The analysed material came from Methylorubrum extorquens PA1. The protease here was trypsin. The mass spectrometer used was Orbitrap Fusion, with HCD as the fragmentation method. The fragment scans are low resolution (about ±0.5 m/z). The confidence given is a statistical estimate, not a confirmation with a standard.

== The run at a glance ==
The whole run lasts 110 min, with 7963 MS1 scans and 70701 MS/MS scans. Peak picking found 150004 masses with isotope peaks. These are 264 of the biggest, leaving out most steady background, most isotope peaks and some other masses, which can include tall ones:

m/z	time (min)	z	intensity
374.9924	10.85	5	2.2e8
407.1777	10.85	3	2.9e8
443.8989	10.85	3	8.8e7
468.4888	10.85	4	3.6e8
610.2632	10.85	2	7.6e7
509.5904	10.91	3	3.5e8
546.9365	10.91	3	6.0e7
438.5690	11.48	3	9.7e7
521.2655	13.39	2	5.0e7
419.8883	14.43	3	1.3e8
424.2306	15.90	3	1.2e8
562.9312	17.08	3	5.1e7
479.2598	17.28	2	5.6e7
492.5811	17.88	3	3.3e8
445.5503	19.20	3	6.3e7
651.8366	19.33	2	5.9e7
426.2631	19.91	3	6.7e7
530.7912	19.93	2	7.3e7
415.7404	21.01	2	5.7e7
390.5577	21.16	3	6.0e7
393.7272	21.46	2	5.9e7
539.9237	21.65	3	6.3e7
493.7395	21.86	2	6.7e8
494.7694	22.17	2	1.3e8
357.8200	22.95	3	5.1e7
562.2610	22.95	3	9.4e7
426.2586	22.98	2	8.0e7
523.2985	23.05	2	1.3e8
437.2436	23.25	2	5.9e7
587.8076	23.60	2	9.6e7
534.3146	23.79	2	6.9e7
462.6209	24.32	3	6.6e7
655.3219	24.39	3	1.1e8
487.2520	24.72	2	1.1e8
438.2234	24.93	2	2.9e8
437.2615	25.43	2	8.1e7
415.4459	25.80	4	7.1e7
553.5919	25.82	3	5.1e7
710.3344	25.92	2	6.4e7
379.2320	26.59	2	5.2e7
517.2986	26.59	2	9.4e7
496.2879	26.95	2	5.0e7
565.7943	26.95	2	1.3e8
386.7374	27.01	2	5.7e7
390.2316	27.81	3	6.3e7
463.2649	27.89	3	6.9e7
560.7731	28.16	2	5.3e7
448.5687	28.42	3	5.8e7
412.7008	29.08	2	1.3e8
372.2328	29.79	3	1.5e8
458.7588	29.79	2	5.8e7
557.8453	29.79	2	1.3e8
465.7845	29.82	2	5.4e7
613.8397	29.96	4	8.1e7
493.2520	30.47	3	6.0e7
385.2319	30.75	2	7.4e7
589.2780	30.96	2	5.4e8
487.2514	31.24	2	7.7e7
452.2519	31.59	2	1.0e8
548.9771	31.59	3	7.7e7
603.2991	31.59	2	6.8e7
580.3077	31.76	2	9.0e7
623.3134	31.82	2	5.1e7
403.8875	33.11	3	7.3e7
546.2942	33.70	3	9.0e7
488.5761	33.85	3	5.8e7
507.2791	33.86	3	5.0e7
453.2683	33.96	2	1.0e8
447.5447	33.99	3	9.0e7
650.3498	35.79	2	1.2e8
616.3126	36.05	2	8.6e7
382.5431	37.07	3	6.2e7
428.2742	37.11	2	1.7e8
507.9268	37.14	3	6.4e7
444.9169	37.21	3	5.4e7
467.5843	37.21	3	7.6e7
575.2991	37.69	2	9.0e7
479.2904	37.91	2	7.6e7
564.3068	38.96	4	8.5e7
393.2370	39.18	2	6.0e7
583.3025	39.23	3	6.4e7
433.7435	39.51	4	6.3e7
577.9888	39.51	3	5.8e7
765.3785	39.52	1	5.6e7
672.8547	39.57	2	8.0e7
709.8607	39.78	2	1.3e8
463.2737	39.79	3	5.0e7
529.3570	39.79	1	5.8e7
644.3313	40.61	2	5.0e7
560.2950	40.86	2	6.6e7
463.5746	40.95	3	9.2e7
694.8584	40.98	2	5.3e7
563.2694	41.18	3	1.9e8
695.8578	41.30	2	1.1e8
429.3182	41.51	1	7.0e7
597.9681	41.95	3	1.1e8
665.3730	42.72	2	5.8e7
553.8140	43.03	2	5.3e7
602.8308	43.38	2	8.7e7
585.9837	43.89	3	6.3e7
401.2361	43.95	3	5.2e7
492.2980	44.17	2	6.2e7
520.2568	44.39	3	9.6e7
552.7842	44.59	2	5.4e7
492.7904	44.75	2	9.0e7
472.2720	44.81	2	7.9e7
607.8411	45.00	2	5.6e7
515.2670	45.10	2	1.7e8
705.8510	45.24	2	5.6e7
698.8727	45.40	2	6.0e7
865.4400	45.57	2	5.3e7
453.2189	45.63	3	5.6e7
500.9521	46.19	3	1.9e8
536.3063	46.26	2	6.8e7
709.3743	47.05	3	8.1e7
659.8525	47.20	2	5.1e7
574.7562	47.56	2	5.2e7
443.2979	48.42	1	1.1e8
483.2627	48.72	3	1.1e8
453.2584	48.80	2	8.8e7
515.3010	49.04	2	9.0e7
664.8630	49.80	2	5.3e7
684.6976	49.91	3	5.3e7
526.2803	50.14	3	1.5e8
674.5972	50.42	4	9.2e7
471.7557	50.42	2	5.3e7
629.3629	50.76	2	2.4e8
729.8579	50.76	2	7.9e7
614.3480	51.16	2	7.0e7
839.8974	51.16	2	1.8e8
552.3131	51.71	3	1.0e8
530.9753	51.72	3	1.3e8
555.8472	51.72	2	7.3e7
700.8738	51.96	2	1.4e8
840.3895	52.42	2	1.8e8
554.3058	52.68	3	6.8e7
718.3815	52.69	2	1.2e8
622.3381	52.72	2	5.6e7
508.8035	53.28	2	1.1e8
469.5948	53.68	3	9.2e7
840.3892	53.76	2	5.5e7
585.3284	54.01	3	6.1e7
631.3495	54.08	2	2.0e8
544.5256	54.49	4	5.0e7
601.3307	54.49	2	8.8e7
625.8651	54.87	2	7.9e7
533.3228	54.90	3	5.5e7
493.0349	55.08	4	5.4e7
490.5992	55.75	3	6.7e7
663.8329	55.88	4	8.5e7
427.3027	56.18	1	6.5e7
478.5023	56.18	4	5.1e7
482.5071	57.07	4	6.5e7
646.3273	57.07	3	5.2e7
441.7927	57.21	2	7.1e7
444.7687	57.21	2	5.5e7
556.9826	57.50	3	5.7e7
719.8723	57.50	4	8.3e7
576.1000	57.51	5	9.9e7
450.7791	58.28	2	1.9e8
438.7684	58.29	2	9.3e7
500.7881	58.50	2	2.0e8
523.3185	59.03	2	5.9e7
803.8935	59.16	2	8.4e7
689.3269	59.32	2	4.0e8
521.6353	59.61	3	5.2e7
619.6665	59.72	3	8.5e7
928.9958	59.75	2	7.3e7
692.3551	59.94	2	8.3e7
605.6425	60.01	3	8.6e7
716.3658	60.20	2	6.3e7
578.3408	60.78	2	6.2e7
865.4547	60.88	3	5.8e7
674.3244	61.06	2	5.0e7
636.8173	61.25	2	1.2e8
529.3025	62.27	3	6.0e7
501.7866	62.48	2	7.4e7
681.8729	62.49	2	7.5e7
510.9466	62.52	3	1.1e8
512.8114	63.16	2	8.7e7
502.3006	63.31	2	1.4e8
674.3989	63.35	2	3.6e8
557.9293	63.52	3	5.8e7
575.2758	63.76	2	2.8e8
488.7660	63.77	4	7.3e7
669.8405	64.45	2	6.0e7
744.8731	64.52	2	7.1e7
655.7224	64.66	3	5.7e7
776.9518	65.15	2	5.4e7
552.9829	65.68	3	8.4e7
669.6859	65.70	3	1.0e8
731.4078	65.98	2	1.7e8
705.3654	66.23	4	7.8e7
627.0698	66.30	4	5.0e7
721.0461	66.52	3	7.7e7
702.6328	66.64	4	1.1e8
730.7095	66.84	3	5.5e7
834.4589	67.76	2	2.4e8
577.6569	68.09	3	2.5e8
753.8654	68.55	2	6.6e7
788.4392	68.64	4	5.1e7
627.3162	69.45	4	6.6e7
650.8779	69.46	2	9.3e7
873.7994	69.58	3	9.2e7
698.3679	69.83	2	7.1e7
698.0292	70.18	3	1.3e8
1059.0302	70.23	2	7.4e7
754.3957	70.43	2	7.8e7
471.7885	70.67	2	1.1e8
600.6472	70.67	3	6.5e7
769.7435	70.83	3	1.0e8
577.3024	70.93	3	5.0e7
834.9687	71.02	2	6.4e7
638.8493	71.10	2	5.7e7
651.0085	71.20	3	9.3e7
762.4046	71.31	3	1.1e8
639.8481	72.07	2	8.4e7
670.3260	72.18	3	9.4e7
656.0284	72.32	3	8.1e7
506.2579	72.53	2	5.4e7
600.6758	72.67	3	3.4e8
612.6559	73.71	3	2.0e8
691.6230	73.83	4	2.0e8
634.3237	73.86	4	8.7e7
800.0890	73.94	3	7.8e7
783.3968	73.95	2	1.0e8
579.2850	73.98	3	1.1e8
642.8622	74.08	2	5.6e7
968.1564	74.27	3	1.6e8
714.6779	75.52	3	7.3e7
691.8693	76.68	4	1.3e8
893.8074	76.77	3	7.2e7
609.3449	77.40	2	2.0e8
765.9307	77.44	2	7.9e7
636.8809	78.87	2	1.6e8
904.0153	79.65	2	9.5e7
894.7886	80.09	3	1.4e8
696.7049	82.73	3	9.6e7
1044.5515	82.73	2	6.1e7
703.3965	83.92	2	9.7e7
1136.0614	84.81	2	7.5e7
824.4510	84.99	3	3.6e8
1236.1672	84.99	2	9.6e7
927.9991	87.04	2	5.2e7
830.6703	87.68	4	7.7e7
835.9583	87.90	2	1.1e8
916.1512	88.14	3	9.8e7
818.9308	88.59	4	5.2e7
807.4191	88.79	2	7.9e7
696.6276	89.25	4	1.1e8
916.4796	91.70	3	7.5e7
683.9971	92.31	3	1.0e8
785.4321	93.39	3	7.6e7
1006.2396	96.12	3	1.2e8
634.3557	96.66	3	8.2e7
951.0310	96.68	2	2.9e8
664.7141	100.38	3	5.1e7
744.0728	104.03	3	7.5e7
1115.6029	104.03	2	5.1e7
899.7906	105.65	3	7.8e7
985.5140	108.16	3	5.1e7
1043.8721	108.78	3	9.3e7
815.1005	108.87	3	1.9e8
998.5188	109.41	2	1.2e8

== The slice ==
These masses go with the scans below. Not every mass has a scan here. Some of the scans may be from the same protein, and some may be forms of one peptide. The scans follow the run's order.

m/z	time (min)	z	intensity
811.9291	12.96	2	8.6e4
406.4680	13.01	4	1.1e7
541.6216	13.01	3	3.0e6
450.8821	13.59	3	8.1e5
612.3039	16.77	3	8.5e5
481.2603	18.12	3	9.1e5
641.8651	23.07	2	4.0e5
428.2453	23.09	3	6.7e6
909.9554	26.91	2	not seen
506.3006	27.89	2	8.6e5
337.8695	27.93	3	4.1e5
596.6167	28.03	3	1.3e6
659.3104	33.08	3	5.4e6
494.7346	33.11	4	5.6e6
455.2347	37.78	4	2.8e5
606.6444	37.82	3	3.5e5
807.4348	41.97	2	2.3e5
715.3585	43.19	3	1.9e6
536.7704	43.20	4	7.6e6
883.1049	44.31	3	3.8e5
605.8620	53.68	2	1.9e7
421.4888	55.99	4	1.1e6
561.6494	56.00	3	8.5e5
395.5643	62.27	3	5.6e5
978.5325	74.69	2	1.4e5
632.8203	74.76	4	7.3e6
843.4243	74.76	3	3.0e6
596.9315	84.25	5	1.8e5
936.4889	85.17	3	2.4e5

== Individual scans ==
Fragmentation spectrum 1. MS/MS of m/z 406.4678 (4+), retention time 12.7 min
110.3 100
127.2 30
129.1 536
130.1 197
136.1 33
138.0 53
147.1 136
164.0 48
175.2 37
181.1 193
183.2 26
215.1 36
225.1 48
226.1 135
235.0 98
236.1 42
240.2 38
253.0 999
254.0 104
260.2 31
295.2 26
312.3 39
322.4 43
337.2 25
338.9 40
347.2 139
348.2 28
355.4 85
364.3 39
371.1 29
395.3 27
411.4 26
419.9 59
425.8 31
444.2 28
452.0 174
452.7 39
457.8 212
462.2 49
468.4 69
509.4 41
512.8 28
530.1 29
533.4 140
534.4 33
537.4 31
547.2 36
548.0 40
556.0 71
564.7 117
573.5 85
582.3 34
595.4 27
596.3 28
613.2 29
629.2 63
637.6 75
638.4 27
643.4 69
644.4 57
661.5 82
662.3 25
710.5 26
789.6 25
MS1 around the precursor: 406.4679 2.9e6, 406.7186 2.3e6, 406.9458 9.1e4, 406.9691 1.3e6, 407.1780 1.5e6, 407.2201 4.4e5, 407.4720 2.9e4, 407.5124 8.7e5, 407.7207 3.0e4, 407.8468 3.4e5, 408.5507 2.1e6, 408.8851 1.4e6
Likeliest peptide: HDPKELNKQADSIK
Confidence in the match: 0.99
Annotation: 129.1 = y1-18, 147.1 = y1, 225.1 = a2, 235.0 = b2-18, 253.0 = b2, 260.2 = y2, 347.2 = y3, 395.3 = y7^2, 457.8 = y12^3, 462.2 = y4, 533.4 = y5, 534.4 = y5 13C, 573.5 = y10^2, 643.4 = y6-18, 661.5 = y6, 662.3 = y6 13C, 789.6 = y7

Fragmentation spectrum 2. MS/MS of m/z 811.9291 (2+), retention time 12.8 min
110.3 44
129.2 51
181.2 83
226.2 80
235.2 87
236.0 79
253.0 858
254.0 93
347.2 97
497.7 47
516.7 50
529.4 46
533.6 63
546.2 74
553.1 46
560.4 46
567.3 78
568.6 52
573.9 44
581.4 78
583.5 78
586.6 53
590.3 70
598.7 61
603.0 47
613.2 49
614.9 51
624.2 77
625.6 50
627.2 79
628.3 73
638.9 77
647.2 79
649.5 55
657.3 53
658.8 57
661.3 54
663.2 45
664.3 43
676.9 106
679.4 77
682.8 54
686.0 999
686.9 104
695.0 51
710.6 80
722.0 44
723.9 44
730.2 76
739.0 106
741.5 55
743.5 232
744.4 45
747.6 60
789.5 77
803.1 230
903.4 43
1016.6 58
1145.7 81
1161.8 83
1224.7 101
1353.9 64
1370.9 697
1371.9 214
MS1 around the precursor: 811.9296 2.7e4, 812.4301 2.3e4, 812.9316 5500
Same neutral mass as scan 1, at another charge and at about the same time. The peaks in common include scan 1's b2, y3, y6 and y7.
Likeliest peptide: HDPKELNKQADSIK
Confidence in the match: 0.99
Annotation: 129.2 = y1-18, 235.2 = b2-18, 253.0 = b2, 347.2 = y3, 590.3 = b5-17, 661.3 = y6, 676.9 = y12-18^2, 686.0 = y12^2, 739.0 = b13^2, 743.5 = y13^2, 789.5 = y7, 803.1 = precursor-18^2, 903.4 = y8, 1016.6 = y9, 1145.7 = y10, 1161.8 = b10, 1353.9 = y12-17, 1370.9 = y12, 1371.9 = y12 13C

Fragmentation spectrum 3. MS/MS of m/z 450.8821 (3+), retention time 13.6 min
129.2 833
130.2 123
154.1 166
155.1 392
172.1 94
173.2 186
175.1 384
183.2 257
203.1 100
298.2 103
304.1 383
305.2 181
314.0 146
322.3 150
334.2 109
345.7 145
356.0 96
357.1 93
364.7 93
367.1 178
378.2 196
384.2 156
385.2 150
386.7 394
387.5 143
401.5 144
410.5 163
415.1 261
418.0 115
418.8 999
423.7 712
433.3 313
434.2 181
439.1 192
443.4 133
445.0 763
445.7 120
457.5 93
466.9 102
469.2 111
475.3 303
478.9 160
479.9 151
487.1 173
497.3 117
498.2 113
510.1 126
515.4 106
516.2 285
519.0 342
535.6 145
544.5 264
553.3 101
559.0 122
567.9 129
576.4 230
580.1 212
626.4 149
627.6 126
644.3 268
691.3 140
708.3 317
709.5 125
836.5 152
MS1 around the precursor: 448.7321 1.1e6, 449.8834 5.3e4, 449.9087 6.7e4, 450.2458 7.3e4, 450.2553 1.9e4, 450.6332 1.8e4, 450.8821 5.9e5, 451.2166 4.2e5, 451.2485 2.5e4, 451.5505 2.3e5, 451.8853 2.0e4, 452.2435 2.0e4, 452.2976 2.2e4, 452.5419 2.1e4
Likeliest peptide: QADSIKQM(+15.99)EER
Confidence in the match: 0.99
Annotation: 172.1 = a2, 175.1 = y1, 304.1 = y2, 322.3 = b6^2, 386.7 = b7^2, 418.8 = y6^2, 433.3 = y3, 445.0 = precursor-18^3, 475.3 = y7^2, 497.3 = b5-18, 519.0 = y8^2, 576.4 = y9^2, 580.1 = y4, 708.3 = y5

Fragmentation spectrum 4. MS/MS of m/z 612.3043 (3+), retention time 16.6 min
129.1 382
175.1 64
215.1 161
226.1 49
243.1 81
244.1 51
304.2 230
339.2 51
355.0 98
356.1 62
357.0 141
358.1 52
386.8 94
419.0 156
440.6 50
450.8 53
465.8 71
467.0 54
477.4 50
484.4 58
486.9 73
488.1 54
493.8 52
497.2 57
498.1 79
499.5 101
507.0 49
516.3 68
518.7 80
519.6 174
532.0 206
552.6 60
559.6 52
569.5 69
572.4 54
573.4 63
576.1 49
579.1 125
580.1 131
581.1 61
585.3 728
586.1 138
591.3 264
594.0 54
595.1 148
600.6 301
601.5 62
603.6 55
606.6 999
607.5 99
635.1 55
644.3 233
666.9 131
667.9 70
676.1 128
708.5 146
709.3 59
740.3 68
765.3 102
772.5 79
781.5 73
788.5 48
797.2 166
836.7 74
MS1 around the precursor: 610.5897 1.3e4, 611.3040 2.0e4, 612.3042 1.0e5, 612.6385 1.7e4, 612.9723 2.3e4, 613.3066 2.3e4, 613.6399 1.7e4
Against scan 3, the neutral mass is about 484.27 Da heavier. Recurring here: scan 3's y1, y2, y4, y5 and y8^2.
Likeliest peptide: ELNKQADSIKQM(+15.99)EER
Confidence in the match: 0.99
Annotation: 175.1 = y1, 215.1 = a2, 243.1 = b2, 304.2 = y2, 339.2 = b3-18, 357.0 = b3, 518.7 = y8^2, 580.1 = y4, 581.1 = y4 13C, 585.3 = a5, 606.6 = precursor-18^3, 666.9 = y11-18^2, 676.1 = y11^2, 708.5 = y5, 709.3 = y5 13C, 797.2 = y13^2

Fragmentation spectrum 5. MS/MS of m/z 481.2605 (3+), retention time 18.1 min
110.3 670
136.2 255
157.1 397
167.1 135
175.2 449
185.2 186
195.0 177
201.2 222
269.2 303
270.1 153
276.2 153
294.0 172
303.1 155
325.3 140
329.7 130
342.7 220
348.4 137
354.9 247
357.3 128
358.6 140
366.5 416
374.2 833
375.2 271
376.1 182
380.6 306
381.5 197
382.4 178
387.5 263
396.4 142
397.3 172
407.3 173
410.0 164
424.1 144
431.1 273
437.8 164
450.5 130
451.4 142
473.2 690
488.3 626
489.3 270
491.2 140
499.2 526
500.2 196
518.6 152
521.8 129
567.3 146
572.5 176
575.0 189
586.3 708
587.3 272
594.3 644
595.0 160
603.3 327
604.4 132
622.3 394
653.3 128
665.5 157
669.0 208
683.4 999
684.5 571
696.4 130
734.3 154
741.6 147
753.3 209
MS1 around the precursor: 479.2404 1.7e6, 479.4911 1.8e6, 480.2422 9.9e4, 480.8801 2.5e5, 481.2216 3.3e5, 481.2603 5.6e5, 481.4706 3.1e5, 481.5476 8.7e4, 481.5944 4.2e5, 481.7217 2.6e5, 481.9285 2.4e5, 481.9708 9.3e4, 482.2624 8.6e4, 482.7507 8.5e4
Likeliest peptide: HGVIASGHPSPLNR
Confidence in the match: 0.99
Annotation: 110.3 = immonium H, 157.1 = y1-18, 167.1 = a2, 175.2 = y1, 195.0 = b2, 276.2 = b3-18, 294.0 = b3 or y5^2, 380.6 = b8^2, 407.3 = b4, 499.2 = y4, 500.2 = y4 13C, 575.0 = y11^2, 586.3 = y5, 587.3 = y5 13C, 622.3 = b7, 683.4 = y6, 684.5 = y6 13C

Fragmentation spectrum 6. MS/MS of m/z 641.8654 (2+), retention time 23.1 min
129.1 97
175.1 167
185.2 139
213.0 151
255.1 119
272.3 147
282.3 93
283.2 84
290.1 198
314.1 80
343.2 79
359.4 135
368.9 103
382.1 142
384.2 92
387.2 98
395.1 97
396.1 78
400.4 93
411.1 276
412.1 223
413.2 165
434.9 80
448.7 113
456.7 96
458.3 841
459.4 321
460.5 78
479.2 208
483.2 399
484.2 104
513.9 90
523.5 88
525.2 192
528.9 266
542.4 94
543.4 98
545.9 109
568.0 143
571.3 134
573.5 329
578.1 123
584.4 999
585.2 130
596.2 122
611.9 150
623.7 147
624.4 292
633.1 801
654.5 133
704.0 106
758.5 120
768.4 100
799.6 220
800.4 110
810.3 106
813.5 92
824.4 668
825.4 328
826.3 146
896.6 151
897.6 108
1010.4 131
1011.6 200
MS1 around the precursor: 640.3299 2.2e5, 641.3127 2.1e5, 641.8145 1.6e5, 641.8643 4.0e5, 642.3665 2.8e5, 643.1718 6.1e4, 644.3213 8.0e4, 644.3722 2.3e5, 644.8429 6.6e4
Likeliest peptide: DRDKNPVVALR
Confidence in the match: 0.99
Annotation: 175.1 = y1, 255.1 = b2-17, 272.3 = b2, 359.4 = y3, 387.2 = b3, 458.3 = y4, 459.4 = y4 13C, 584.4 = y10^2, 633.1 = precursor-18^2, 654.5 = y6, 768.4 = y7, 896.6 = y8, 897.6 = y8 13C, 1011.6 = y9

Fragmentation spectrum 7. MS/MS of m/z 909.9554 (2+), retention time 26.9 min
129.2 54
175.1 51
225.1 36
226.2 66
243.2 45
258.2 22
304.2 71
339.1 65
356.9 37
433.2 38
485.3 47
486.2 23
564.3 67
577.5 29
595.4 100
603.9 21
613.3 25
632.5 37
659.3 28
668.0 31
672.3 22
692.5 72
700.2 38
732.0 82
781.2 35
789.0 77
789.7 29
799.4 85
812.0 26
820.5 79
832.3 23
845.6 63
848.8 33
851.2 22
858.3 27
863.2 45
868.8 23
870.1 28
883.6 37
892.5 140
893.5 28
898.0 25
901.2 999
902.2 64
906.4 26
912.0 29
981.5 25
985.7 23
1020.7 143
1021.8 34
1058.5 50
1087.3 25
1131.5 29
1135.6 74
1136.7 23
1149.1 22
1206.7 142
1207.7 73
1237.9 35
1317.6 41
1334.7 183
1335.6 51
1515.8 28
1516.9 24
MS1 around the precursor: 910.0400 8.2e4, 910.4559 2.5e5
Against scan 4, this peptide measures about 15.99 Da lighter. The peaks in common include that scan's b2, y1 and y2. Moved by the same mass, divided by the ion's charge: that scan's y4 to 564.3, y5 to 692.5, y11^2 to 668.0, y13^2 to 789.0.
Likeliest peptide: ELNKQADSIKQMEER
Confidence in the match: 0.99
Annotation: 175.1 = y1, 225.1 = b2-18, 243.2 = b2, 304.2 = y2, 339.1 = b3-18, 433.2 = y3, 485.3 = b4, 564.3 = y4, 595.4 = b5-18, 603.9 = y10^2, 613.3 = b5, 668.0 = y11^2, 692.5 = y5, 732.0 = y12^2, 789.0 = y13^2, 799.4 = b7, 820.5 = y6, 845.6 = y14^2, 901.2 = precursor-18^2, 981.5 = b9-18, 1020.7 = y8, 1021.8 = y8 13C, 1135.6 = y9, 1136.7 = y9 13C, 1206.7 = y10, 1207.7 = y10 13C, 1317.6 = y11-17, 1334.7 = y11, 1335.6 = y11 13C, 1515.8 = b13, 1516.9 = b13 13C

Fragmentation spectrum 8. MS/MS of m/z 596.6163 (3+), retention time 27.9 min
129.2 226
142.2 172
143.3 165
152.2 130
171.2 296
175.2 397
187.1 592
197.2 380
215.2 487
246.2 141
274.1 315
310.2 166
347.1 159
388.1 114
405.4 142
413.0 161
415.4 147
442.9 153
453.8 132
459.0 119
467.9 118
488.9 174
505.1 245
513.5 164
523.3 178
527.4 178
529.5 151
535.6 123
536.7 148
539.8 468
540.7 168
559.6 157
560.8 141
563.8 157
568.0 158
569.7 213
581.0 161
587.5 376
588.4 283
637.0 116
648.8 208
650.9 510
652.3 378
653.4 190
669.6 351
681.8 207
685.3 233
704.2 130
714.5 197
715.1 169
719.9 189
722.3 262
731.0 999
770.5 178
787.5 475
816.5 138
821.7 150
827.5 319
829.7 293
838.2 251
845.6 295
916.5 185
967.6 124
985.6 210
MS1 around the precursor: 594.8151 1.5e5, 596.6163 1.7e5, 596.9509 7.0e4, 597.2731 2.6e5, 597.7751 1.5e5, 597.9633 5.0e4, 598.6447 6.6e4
Likeliest peptide: ITLC(+57.02)GEESAGTGSNHVR
Confidence in the match: 0.99
Annotation: 175.2 = y1, 187.1 = a2, 197.2 = b2-18, 215.2 = b2, 274.1 = y2, 310.2 = b3-18, 650.9 = y13^2, 652.3 = y6-17, 653.4 = y6-17 13C, 669.6 = y6, 731.0 = y14^2, 770.5 = y7, 787.5 = y15^2, 827.5 = y8, 838.2 = y16^2, 985.6 = y10

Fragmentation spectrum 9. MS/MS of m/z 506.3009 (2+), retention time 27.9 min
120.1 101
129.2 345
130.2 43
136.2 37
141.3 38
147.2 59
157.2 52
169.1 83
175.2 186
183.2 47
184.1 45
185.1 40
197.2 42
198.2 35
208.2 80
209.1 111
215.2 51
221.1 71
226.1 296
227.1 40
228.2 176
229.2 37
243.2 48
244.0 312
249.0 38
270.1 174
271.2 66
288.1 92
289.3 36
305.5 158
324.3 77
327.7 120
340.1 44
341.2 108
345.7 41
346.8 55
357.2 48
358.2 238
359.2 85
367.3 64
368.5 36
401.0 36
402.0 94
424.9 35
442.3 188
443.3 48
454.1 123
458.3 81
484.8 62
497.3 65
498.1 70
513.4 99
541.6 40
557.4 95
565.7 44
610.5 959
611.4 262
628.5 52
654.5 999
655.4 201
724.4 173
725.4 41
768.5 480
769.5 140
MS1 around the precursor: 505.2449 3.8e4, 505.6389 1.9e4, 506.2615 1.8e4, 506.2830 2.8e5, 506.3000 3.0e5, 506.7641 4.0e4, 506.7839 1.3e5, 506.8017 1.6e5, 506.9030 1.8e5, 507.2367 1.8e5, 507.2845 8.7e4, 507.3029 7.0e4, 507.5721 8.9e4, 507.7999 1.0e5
Compared with scan 6, the neutral mass is about 271.13 Da lighter. Recurring here: scan 6's y1, y4, y6 and y7.
Likeliest peptide: DKNPVVALR
Confidence in the match: 0.99
Annotation: 157.2 = y1-18, 175.2 = y1, 226.1 = b2-18, 228.2 = b4^2, 244.0 = b2, 288.1 = y2, 340.1 = b3-18, 341.2 = b3-17 or y3-18, 358.2 = b3, 458.3 = y4, 497.3 = precursor-18^2, 557.4 = y5, 654.5 = y6, 655.4 = y6 13C, 724.4 = b7, 725.4 = b7 13C, 768.5 = y7, 769.5 = y7 13C

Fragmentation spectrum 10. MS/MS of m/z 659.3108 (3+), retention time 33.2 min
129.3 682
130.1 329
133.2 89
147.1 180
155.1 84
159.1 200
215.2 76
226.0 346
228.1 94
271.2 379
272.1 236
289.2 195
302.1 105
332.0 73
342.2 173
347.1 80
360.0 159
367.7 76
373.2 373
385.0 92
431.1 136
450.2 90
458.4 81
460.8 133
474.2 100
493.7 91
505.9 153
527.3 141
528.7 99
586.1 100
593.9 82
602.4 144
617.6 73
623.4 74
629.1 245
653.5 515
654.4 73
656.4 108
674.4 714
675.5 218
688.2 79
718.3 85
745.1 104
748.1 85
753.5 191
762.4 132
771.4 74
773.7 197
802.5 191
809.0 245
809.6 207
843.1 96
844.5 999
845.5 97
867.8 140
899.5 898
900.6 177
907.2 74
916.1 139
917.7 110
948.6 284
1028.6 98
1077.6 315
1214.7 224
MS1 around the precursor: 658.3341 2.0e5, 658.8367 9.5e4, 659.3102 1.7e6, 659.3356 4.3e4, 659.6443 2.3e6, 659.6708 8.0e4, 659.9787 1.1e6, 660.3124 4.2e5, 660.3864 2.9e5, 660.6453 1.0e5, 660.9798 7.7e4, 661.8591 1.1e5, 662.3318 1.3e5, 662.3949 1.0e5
Likeliest peptide: C(+57.02)KAAGNC(+57.02)WEPKPGFPEK
Confidence in the match: 0.99
Annotation: 129.3 = y1-18, 147.1 = y1, 159.1 = immonium W, 271.2 = b2-18, 289.2 = b2, 342.2 = b3-18, 373.2 = y3, 450.2 = y8^2, 505.9 = y9-18^2, 602.4 = b6, 653.5 = precursor-18^3, 656.4 = y6-18, 674.4 = y6, 675.5 = y6 13C, 688.2 = y11^2, 745.1 = y12^2, 762.4 = b7, 773.7 = y13^2, 802.5 = y7 or b14^2, 809.0 = y14^2, 844.5 = y15^2, 899.5 = y8, 900.6 = y8 13C, 1028.6 = y9, 1077.6 = b9, 1214.7 = y10

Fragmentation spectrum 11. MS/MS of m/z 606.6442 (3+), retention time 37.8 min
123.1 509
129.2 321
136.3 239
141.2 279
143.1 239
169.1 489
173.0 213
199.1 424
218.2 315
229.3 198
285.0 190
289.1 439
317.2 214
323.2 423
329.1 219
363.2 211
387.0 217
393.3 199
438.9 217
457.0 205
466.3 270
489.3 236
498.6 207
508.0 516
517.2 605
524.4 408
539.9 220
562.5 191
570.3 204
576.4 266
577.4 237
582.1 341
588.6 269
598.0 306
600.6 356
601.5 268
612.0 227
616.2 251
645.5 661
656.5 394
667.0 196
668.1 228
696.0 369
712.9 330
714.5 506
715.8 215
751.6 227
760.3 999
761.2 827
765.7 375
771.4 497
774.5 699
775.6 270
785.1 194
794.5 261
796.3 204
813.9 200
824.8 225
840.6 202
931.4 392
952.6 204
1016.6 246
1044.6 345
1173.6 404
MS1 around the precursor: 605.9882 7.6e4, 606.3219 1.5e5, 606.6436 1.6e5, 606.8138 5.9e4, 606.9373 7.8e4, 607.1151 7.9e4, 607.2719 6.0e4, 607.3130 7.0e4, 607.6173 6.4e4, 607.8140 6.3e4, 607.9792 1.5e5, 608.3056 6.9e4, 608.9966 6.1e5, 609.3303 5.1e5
Likeliest peptide: ARVTVEDC(+57.02)IEKVENR
Confidence in the match: 0.99
Annotation: 289.1 = y2, 323.2 = y5^2, 329.1 = b6^2, 466.3 = b8^2, 517.2 = y4, 524.4 = y8^2, 582.1 = y9^2, 600.6 = precursor-18^3, 645.5 = y5, 656.5 = b6, 696.0 = y11^2, 765.7 = b13^2, 771.4 = b7, 774.5 = y6, 775.6 = y6 13C, 796.3 = y13^2, 931.4 = b8, 1044.6 = b9, 1173.6 = b10

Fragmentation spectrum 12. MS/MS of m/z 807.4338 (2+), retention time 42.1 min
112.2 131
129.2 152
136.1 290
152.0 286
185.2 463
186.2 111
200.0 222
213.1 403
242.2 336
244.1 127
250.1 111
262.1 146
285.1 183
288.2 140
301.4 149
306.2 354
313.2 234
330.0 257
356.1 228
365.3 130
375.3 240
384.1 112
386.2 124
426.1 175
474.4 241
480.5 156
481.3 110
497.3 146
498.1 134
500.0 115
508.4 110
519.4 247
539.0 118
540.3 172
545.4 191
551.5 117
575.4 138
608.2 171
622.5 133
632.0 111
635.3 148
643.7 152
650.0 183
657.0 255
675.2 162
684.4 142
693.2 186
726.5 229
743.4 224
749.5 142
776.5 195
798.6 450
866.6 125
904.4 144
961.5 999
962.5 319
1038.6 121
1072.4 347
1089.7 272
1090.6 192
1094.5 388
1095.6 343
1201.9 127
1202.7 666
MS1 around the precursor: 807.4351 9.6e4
Likeliest peptide: VLAQLQGQQEGSLSR
Confidence in the match: 0.99
Annotation: 185.2 = a2, 213.1 = b2, 262.1 = y2, 375.3 = y3, 497.3 = a5, 508.4 = b5-17, 519.4 = y5, 545.4 = y10^2, 776.5 = y7, 798.6 = precursor-18^2, 904.4 = y8, 961.5 = y9, 962.5 = y9 13C, 1089.7 = y10, 1090.6 = y10 13C, 1202.7 = y11

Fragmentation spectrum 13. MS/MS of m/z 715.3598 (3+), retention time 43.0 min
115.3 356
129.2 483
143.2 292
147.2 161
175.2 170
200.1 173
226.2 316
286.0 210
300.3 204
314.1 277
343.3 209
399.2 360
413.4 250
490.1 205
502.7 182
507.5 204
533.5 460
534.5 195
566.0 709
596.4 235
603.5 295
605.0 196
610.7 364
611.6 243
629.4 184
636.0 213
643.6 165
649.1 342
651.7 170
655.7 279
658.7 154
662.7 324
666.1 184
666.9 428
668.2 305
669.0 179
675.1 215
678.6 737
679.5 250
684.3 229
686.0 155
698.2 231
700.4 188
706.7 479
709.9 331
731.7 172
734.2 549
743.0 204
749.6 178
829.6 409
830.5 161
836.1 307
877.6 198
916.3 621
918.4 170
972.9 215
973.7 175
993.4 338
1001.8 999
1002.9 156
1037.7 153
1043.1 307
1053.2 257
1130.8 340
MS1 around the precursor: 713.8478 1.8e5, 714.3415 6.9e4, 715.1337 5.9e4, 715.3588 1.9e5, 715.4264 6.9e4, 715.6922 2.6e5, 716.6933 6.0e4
Likeliest peptide: AAGNC(+57.02)WEPKPGFPEKIAGSK
Confidence in the match: 0.99
Annotation: 115.3 = a2, 129.2 = y1-18, 143.2 = b2, 147.2 = y1, 200.1 = b3, 314.1 = b4, 566.0 = y11^2, 603.5 = y6, 649.1 = y17^3, 658.7 = b12^2, 666.9 = b19^3, 678.6 = y13^2, 743.0 = y14^2, 829.6 = y8, 830.5 = y8 13C, 836.1 = y15^2, 916.3 = y16^2, 1001.8 = y18^2, 1130.8 = y11

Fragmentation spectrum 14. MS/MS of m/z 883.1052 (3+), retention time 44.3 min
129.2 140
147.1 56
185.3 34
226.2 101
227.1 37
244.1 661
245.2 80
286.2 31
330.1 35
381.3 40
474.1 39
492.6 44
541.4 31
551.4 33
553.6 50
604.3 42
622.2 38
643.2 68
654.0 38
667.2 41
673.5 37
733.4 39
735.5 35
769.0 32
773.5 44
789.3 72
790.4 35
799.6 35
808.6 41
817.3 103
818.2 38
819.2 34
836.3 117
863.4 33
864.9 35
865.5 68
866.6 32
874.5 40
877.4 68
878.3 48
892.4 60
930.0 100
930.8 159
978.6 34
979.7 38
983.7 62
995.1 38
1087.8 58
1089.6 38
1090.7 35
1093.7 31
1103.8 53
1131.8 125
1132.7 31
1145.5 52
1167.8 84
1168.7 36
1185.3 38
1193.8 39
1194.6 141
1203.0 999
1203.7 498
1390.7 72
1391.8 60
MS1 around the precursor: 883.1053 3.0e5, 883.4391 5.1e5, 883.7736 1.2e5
Relative to scan 13, the neutral mass is about 503.24 Da heavier. The peaks in common include that scan's y1. Shifted by that mass, divided by the ion's charge: that scan's y11^2 to 817.3 (y15^2 here), y13^2 to 930.0 (y17^2 here), y15^2 to 1087.8 (y19^2 here), y16^2 to 1167.8 (y20^2 here).
Likeliest peptide: AAGNC(+57.02)WEPKPGFPEKIAGSKYDPK
Confidence in the match: 0.98
Annotation: 129.2 = y1-18, 147.1 = y1, 226.2 = y2-18, 244.1 = y2, 474.1 = b5, 643.2 = b6-17, 769.0 = y14^2, 789.3 = b7, 790.4 = b7 13C, 817.3 = y15^2, 865.5 = y8, 866.6 = y8 13C, 930.0 = y17^2, 978.6 = y9, 1087.8 = y19^2, 1089.6 = y10-17, 1167.8 = y20^2, 1203.0 = b22^2

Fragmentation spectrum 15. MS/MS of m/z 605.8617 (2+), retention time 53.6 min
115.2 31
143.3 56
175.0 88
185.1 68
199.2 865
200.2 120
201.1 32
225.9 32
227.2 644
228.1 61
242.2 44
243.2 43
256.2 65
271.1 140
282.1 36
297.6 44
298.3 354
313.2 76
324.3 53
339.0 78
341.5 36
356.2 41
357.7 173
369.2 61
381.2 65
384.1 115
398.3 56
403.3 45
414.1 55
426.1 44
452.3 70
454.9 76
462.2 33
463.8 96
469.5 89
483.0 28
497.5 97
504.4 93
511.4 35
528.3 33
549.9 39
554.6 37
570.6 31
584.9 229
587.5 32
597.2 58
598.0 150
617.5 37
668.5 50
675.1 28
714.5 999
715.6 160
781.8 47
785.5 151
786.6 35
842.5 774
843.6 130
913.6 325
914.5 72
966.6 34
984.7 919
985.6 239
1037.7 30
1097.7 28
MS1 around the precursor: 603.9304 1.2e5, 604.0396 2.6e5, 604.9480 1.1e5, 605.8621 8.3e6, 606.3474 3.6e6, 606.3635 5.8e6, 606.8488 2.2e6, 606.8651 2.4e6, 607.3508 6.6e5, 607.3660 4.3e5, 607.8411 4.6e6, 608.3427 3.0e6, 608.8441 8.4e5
Likeliest peptide: LLAAGAPLTVER
Confidence in the match: 0.99
Annotation: 175.0 = y1, 199.2 = a2, 227.2 = b2, 298.3 = b3, 357.7 = y6^2, 369.2 = b4, 398.3 = a5, 403.3 = y3, 497.5 = b6, 504.4 = y4, 617.5 = y5, 714.5 = y6, 715.6 = y6 13C, 785.5 = y7, 786.6 = y7 13C, 842.5 = y8, 843.6 = y8 13C, 913.6 = y9, 914.5 = y9 13C, 966.6 = y10-18, 984.7 = y10, 985.6 = y10 13C, 1097.7 = y11

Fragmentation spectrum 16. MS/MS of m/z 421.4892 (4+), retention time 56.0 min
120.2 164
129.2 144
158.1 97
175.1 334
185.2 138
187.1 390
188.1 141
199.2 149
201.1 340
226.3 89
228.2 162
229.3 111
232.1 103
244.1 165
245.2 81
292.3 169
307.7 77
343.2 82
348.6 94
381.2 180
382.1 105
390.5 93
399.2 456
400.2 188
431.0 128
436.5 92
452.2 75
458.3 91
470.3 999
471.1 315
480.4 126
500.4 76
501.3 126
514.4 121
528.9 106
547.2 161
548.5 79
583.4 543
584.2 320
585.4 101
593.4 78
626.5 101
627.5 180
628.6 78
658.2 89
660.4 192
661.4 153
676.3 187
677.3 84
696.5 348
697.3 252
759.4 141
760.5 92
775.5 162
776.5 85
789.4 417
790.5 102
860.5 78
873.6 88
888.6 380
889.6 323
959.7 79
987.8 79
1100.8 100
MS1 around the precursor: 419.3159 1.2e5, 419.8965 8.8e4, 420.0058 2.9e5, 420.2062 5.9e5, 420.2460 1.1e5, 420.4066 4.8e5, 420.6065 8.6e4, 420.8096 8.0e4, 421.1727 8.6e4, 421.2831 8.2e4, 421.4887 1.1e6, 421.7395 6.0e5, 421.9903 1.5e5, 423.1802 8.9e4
Likeliest peptide: VENRFELVLLASHR
Confidence in the match: 0.99
Annotation: 120.2 = immonium F, 158.1 = y1-17, 175.1 = y1, 201.1 = a2, 292.3 = y5^2, 343.2 = b3, 381.2 = y3-18, 399.2 = y3, 452.2 = y4-18, 470.3 = y4, 471.1 = y4 13C, 528.9 = y13^3, 583.4 = y5, 696.5 = y6, 775.5 = b6, 776.5 = b6 13C, 860.5 = a7, 888.6 = b7, 987.8 = b8, 1100.8 = b9

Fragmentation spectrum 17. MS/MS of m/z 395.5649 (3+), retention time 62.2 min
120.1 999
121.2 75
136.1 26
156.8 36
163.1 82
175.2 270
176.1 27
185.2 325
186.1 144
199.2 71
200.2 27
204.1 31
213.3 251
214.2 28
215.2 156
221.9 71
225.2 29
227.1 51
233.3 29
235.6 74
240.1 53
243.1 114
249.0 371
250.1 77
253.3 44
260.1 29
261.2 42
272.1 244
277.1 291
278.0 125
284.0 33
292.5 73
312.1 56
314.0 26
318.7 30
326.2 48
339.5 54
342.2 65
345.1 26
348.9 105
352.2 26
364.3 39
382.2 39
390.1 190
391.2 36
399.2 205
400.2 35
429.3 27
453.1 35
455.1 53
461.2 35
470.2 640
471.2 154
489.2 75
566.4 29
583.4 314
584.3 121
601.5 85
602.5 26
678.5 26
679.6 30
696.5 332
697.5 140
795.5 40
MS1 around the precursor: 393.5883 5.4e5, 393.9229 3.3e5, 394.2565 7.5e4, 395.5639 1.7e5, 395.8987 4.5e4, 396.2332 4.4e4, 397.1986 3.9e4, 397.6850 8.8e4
Against scan 16, this peptide measures about 498.25 Da lighter. Recurring here: that scan's y1, y3, y4, y5 and y6. Moved by the same mass: scan 16's b6 to 277.1 (b2 here), b8 to 489.2 (b4 here).
Likeliest peptide: FELVLLASHR
Confidence in the match: 0.99
Annotation: 120.1 = immonium F, 175.2 = y1, 249.0 = a2, 277.1 = b2, 312.1 = y2, 348.9 = y6^2, 399.2 = y3, 400.2 = y3 13C, 470.2 = y4, 489.2 = b4, 583.4 = y5, 584.3 = y5 13C, 696.5 = y6, 697.5 = y6 13C, 795.5 = y7

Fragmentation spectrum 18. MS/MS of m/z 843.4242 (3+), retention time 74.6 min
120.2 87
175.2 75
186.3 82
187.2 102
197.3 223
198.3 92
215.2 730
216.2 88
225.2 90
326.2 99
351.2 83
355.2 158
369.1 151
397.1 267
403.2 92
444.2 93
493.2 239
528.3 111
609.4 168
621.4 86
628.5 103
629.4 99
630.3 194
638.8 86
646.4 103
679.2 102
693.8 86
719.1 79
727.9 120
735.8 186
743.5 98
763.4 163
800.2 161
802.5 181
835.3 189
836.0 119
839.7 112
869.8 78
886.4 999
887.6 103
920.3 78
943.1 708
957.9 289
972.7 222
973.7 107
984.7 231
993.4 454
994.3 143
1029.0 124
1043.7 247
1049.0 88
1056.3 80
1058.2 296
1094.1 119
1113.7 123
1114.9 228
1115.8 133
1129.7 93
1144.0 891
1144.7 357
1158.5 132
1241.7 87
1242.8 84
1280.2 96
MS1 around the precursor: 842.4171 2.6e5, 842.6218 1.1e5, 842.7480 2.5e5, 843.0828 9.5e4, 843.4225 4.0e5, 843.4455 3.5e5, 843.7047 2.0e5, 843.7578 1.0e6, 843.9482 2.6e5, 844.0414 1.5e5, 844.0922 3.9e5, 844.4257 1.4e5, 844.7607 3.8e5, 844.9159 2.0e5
Likeliest peptide: EIGDETITAEDLKEQLIHSMQK
Confidence in the match: 0.99
Annotation: 215.2 = a2, 225.2 = b2-18, 397.1 = b4-18, 493.2 = y4, 621.4 = y10^2, 630.3 = y5, 735.8 = y12^2, 743.5 = y6, 800.2 = y13^2, 835.3 = y14^2, 886.4 = y15^2, 984.7 = y8, 993.4 = y17^2, 1113.7 = y9, 1144.0 = y20^2, 1241.7 = y10, 1242.8 = y10 13C

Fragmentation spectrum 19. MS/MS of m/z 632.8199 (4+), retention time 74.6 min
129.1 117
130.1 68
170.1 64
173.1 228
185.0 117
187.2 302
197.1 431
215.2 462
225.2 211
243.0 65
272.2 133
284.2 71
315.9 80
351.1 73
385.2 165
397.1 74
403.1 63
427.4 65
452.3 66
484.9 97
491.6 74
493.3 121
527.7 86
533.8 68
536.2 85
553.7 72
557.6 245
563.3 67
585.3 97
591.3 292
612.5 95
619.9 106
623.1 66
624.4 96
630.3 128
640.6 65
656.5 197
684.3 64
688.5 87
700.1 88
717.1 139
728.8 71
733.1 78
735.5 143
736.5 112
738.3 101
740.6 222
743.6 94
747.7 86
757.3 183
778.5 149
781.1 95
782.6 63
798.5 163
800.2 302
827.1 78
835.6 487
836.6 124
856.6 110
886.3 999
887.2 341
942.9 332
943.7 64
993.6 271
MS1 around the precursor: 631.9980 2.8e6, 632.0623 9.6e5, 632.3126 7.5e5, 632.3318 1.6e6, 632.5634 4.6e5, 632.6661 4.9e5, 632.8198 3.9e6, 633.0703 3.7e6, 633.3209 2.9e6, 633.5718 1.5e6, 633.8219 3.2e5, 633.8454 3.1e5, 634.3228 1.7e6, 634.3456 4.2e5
The same neutral mass as scan 18, in a different charge state and at about the same time. The peaks in common include scan 18's y4, y5, y12^2, y13^2, y14^2 and y15^2.
Likeliest peptide: EIGDETITAEDLKEQLIHSMQK
Confidence in the match: 0.99
Annotation: 129.1 = y1-18, 215.2 = a2, 225.2 = b2-18, 243.0 = b2, 272.2 = a3, 315.9 = y5^2, 397.1 = b4-18, 493.3 = y4, 533.8 = y13^3, 557.6 = y14^3 or y9^2, 591.3 = y15^3, 630.3 = y5, 735.5 = y12^2, 800.2 = y13^2, 835.6 = y14^2, 856.6 = y7, 886.3 = y15^2, 942.9 = y16^2

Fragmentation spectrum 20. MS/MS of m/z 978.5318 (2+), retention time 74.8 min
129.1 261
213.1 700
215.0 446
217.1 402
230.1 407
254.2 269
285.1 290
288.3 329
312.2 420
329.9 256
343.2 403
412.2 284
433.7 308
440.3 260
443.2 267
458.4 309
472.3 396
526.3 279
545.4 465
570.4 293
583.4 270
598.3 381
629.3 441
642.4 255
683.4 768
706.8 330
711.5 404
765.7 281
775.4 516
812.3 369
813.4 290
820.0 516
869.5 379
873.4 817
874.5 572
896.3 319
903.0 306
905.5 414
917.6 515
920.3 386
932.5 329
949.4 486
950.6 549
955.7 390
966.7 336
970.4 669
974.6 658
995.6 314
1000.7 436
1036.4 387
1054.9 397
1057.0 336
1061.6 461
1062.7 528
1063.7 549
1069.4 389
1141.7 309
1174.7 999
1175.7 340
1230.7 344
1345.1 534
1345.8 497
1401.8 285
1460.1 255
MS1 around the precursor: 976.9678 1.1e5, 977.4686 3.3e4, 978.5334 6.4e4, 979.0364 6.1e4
Likeliest peptide: VLVGQN(+0.98)GLLSTPAASC(+57.02)VIR
Confidence in the match: 0.90
Annotation: 213.1 = b2, 288.3 = y2, 312.2 = b3, 765.7 = b8-17, 873.4 = y8, 874.5 = y8 13C, 974.6 = y9, 1061.6 = y10, 1174.7 = y11, 1175.7 = y11 13C, 1460.1 = y14

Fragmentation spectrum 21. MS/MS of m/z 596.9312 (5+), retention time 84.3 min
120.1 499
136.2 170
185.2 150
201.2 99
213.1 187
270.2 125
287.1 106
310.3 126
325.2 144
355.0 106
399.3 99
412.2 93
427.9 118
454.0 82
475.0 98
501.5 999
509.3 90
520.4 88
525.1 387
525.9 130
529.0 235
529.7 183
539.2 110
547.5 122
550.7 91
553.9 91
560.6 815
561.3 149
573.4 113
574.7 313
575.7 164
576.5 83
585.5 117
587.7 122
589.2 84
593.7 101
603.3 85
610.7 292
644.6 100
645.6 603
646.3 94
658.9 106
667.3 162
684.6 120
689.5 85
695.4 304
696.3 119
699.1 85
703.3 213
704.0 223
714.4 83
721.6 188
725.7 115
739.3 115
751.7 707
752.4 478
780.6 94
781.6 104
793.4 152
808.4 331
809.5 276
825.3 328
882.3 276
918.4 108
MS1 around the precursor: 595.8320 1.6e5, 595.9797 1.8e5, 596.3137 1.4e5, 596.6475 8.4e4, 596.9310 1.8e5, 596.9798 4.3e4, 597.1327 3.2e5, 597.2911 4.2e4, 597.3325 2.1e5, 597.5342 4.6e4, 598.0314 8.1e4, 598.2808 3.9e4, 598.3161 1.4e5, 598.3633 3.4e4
Likeliest peptide: unknown

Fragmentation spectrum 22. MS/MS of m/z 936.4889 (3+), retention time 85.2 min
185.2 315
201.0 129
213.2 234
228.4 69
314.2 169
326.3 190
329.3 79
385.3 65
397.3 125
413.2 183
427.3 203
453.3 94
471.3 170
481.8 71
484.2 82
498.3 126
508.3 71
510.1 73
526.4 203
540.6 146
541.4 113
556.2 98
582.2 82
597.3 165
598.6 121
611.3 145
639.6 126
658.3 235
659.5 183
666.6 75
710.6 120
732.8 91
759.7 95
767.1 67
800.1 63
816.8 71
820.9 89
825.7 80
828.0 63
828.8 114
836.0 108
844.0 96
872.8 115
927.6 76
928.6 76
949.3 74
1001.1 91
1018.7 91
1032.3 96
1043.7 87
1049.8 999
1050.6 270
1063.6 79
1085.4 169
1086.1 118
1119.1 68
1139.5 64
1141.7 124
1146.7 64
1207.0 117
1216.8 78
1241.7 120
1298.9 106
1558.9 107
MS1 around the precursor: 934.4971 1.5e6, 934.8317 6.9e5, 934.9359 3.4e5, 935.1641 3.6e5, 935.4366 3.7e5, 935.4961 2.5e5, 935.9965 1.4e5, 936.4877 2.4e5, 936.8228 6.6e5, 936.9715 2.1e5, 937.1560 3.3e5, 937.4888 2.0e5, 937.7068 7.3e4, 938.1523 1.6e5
Likeliest peptide: VILAELAPEGEKPDLSTGDLTPWAER
Confidence in the match: 0.90
Annotation: 185.2 = a2, 213.2 = b2, 326.3 = b3, 397.3 = b4, 498.3 = a5, 508.3 = b5-18, 526.4 = b5, 639.6 = b6, 658.3 = y5, 927.6 = y17-18^2, 1001.1 = y18^2, 1049.8 = y19^2, 1085.4 = y20^2, 1141.7 = y21^2, 1241.7 = y23^2, 1558.9 = b15-17

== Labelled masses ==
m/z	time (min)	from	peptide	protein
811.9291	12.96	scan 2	HDPKELNKQADSIK	mxaI
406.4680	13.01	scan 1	HDPKELNKQADSIK	mxaI
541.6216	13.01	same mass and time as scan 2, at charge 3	HDPKELNKQADSIK	mxaI
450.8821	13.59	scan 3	QADSIKQM(+15.99)EER	mxaI
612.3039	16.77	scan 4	ELNKQADSIKQM(+15.99)EER	mxaI
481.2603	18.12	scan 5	HGVIASGHPSPLNR	ung
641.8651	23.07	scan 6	DRDKNPVVALR	rpoZ
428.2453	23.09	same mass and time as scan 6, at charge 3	DRDKNPVVALR	rpoZ
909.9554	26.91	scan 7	ELNKQADSIKQMEER	mxaI
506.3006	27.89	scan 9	DKNPVVALR	rpoZ
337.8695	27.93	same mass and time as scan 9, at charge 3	DKNPVVALR	rpoZ
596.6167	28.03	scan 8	ITLC(+57.02)GEESAGTGSNHVR	phosphoglucomutase (alpha-D-glucose-1,6-bisphosphate-dependent) (B7KS66)
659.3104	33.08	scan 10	C(+57.02)KAAGNC(+57.02)WEPKPGFPEK	mxaI
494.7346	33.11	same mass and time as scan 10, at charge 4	C(+57.02)KAAGNC(+57.02)WEPKPGFPEK	mxaI
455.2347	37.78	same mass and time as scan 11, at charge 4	ARVTVEDC(+57.02)IEKVENR	rpoZ
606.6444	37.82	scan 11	ARVTVEDC(+57.02)IEKVENR	rpoZ
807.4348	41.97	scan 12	VLAQLQGQQEGSLSR	Putative ABC transporter, permease (A0A2N9AZI2)
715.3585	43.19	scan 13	AAGNC(+57.02)WEPKPGFPEKIAGSK	mxaI
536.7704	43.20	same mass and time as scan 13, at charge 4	AAGNC(+57.02)WEPKPGFPEKIAGSK	mxaI
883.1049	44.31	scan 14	AAGNC(+57.02)WEPKPGFPEKIAGSKYDPK	mxaI
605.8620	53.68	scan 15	LLAAGAPLTVER	rpoZ
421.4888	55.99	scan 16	VENRFELVLLASHR	rpoZ
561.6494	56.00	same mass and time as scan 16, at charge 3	VENRFELVLLASHR	rpoZ
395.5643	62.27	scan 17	FELVLLASHR	rpoZ
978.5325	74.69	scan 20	VLVGQN(+0.98)GLLSTPAASC(+57.02)VIR	phosphoglucomutase (alpha-D-glucose-1,6-bisphosphate-dependent) (B7KS66)
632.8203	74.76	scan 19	EIGDETITAEDLKEQLIHSMQK	rpoZ
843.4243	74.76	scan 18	EIGDETITAEDLKEQLIHSMQK	rpoZ
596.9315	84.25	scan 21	unlabelled	-
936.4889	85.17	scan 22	VILAELAPEGEKPDLSTGDLTPWAER	ung

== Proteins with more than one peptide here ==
- Scans 1, 2, 3, 4, 7, 10, 13 and 14: 6 peptides of Methanol dehydrogenase [cytochrome c] subunit 2 (mxaI, A0A2N9AL61, Methylorubrum extorquens). These scans cover residues 28-72 of its 96 residues.
- Scans 5 and 22: 2 peptides of Uracil-DNA glycosylase (ung, B7KUA9, Methylorubrum extorquens). These scans cover residues 101-126 and 189-202 of its 234 residues.
- Scans 6, 9, 11, 15, 16, 17, 18 and 19: 7 peptides of DNA-directed RNA polymerase subunit omega (rpoZ, A9VYZ2, Methylorubrum extorquens). These scans cover residues 2-26 and 29-73 of its 136 residues.
- Scans 8 and 20: 2 peptides of phosphoglucomutase (alpha-D-glucose-1,6-bisphosphate-dependent) (Mchl_3113, B7KS66, Methylorubrum extorquens). These scans cover residues 82-100 and 358-374 of its 543 residues.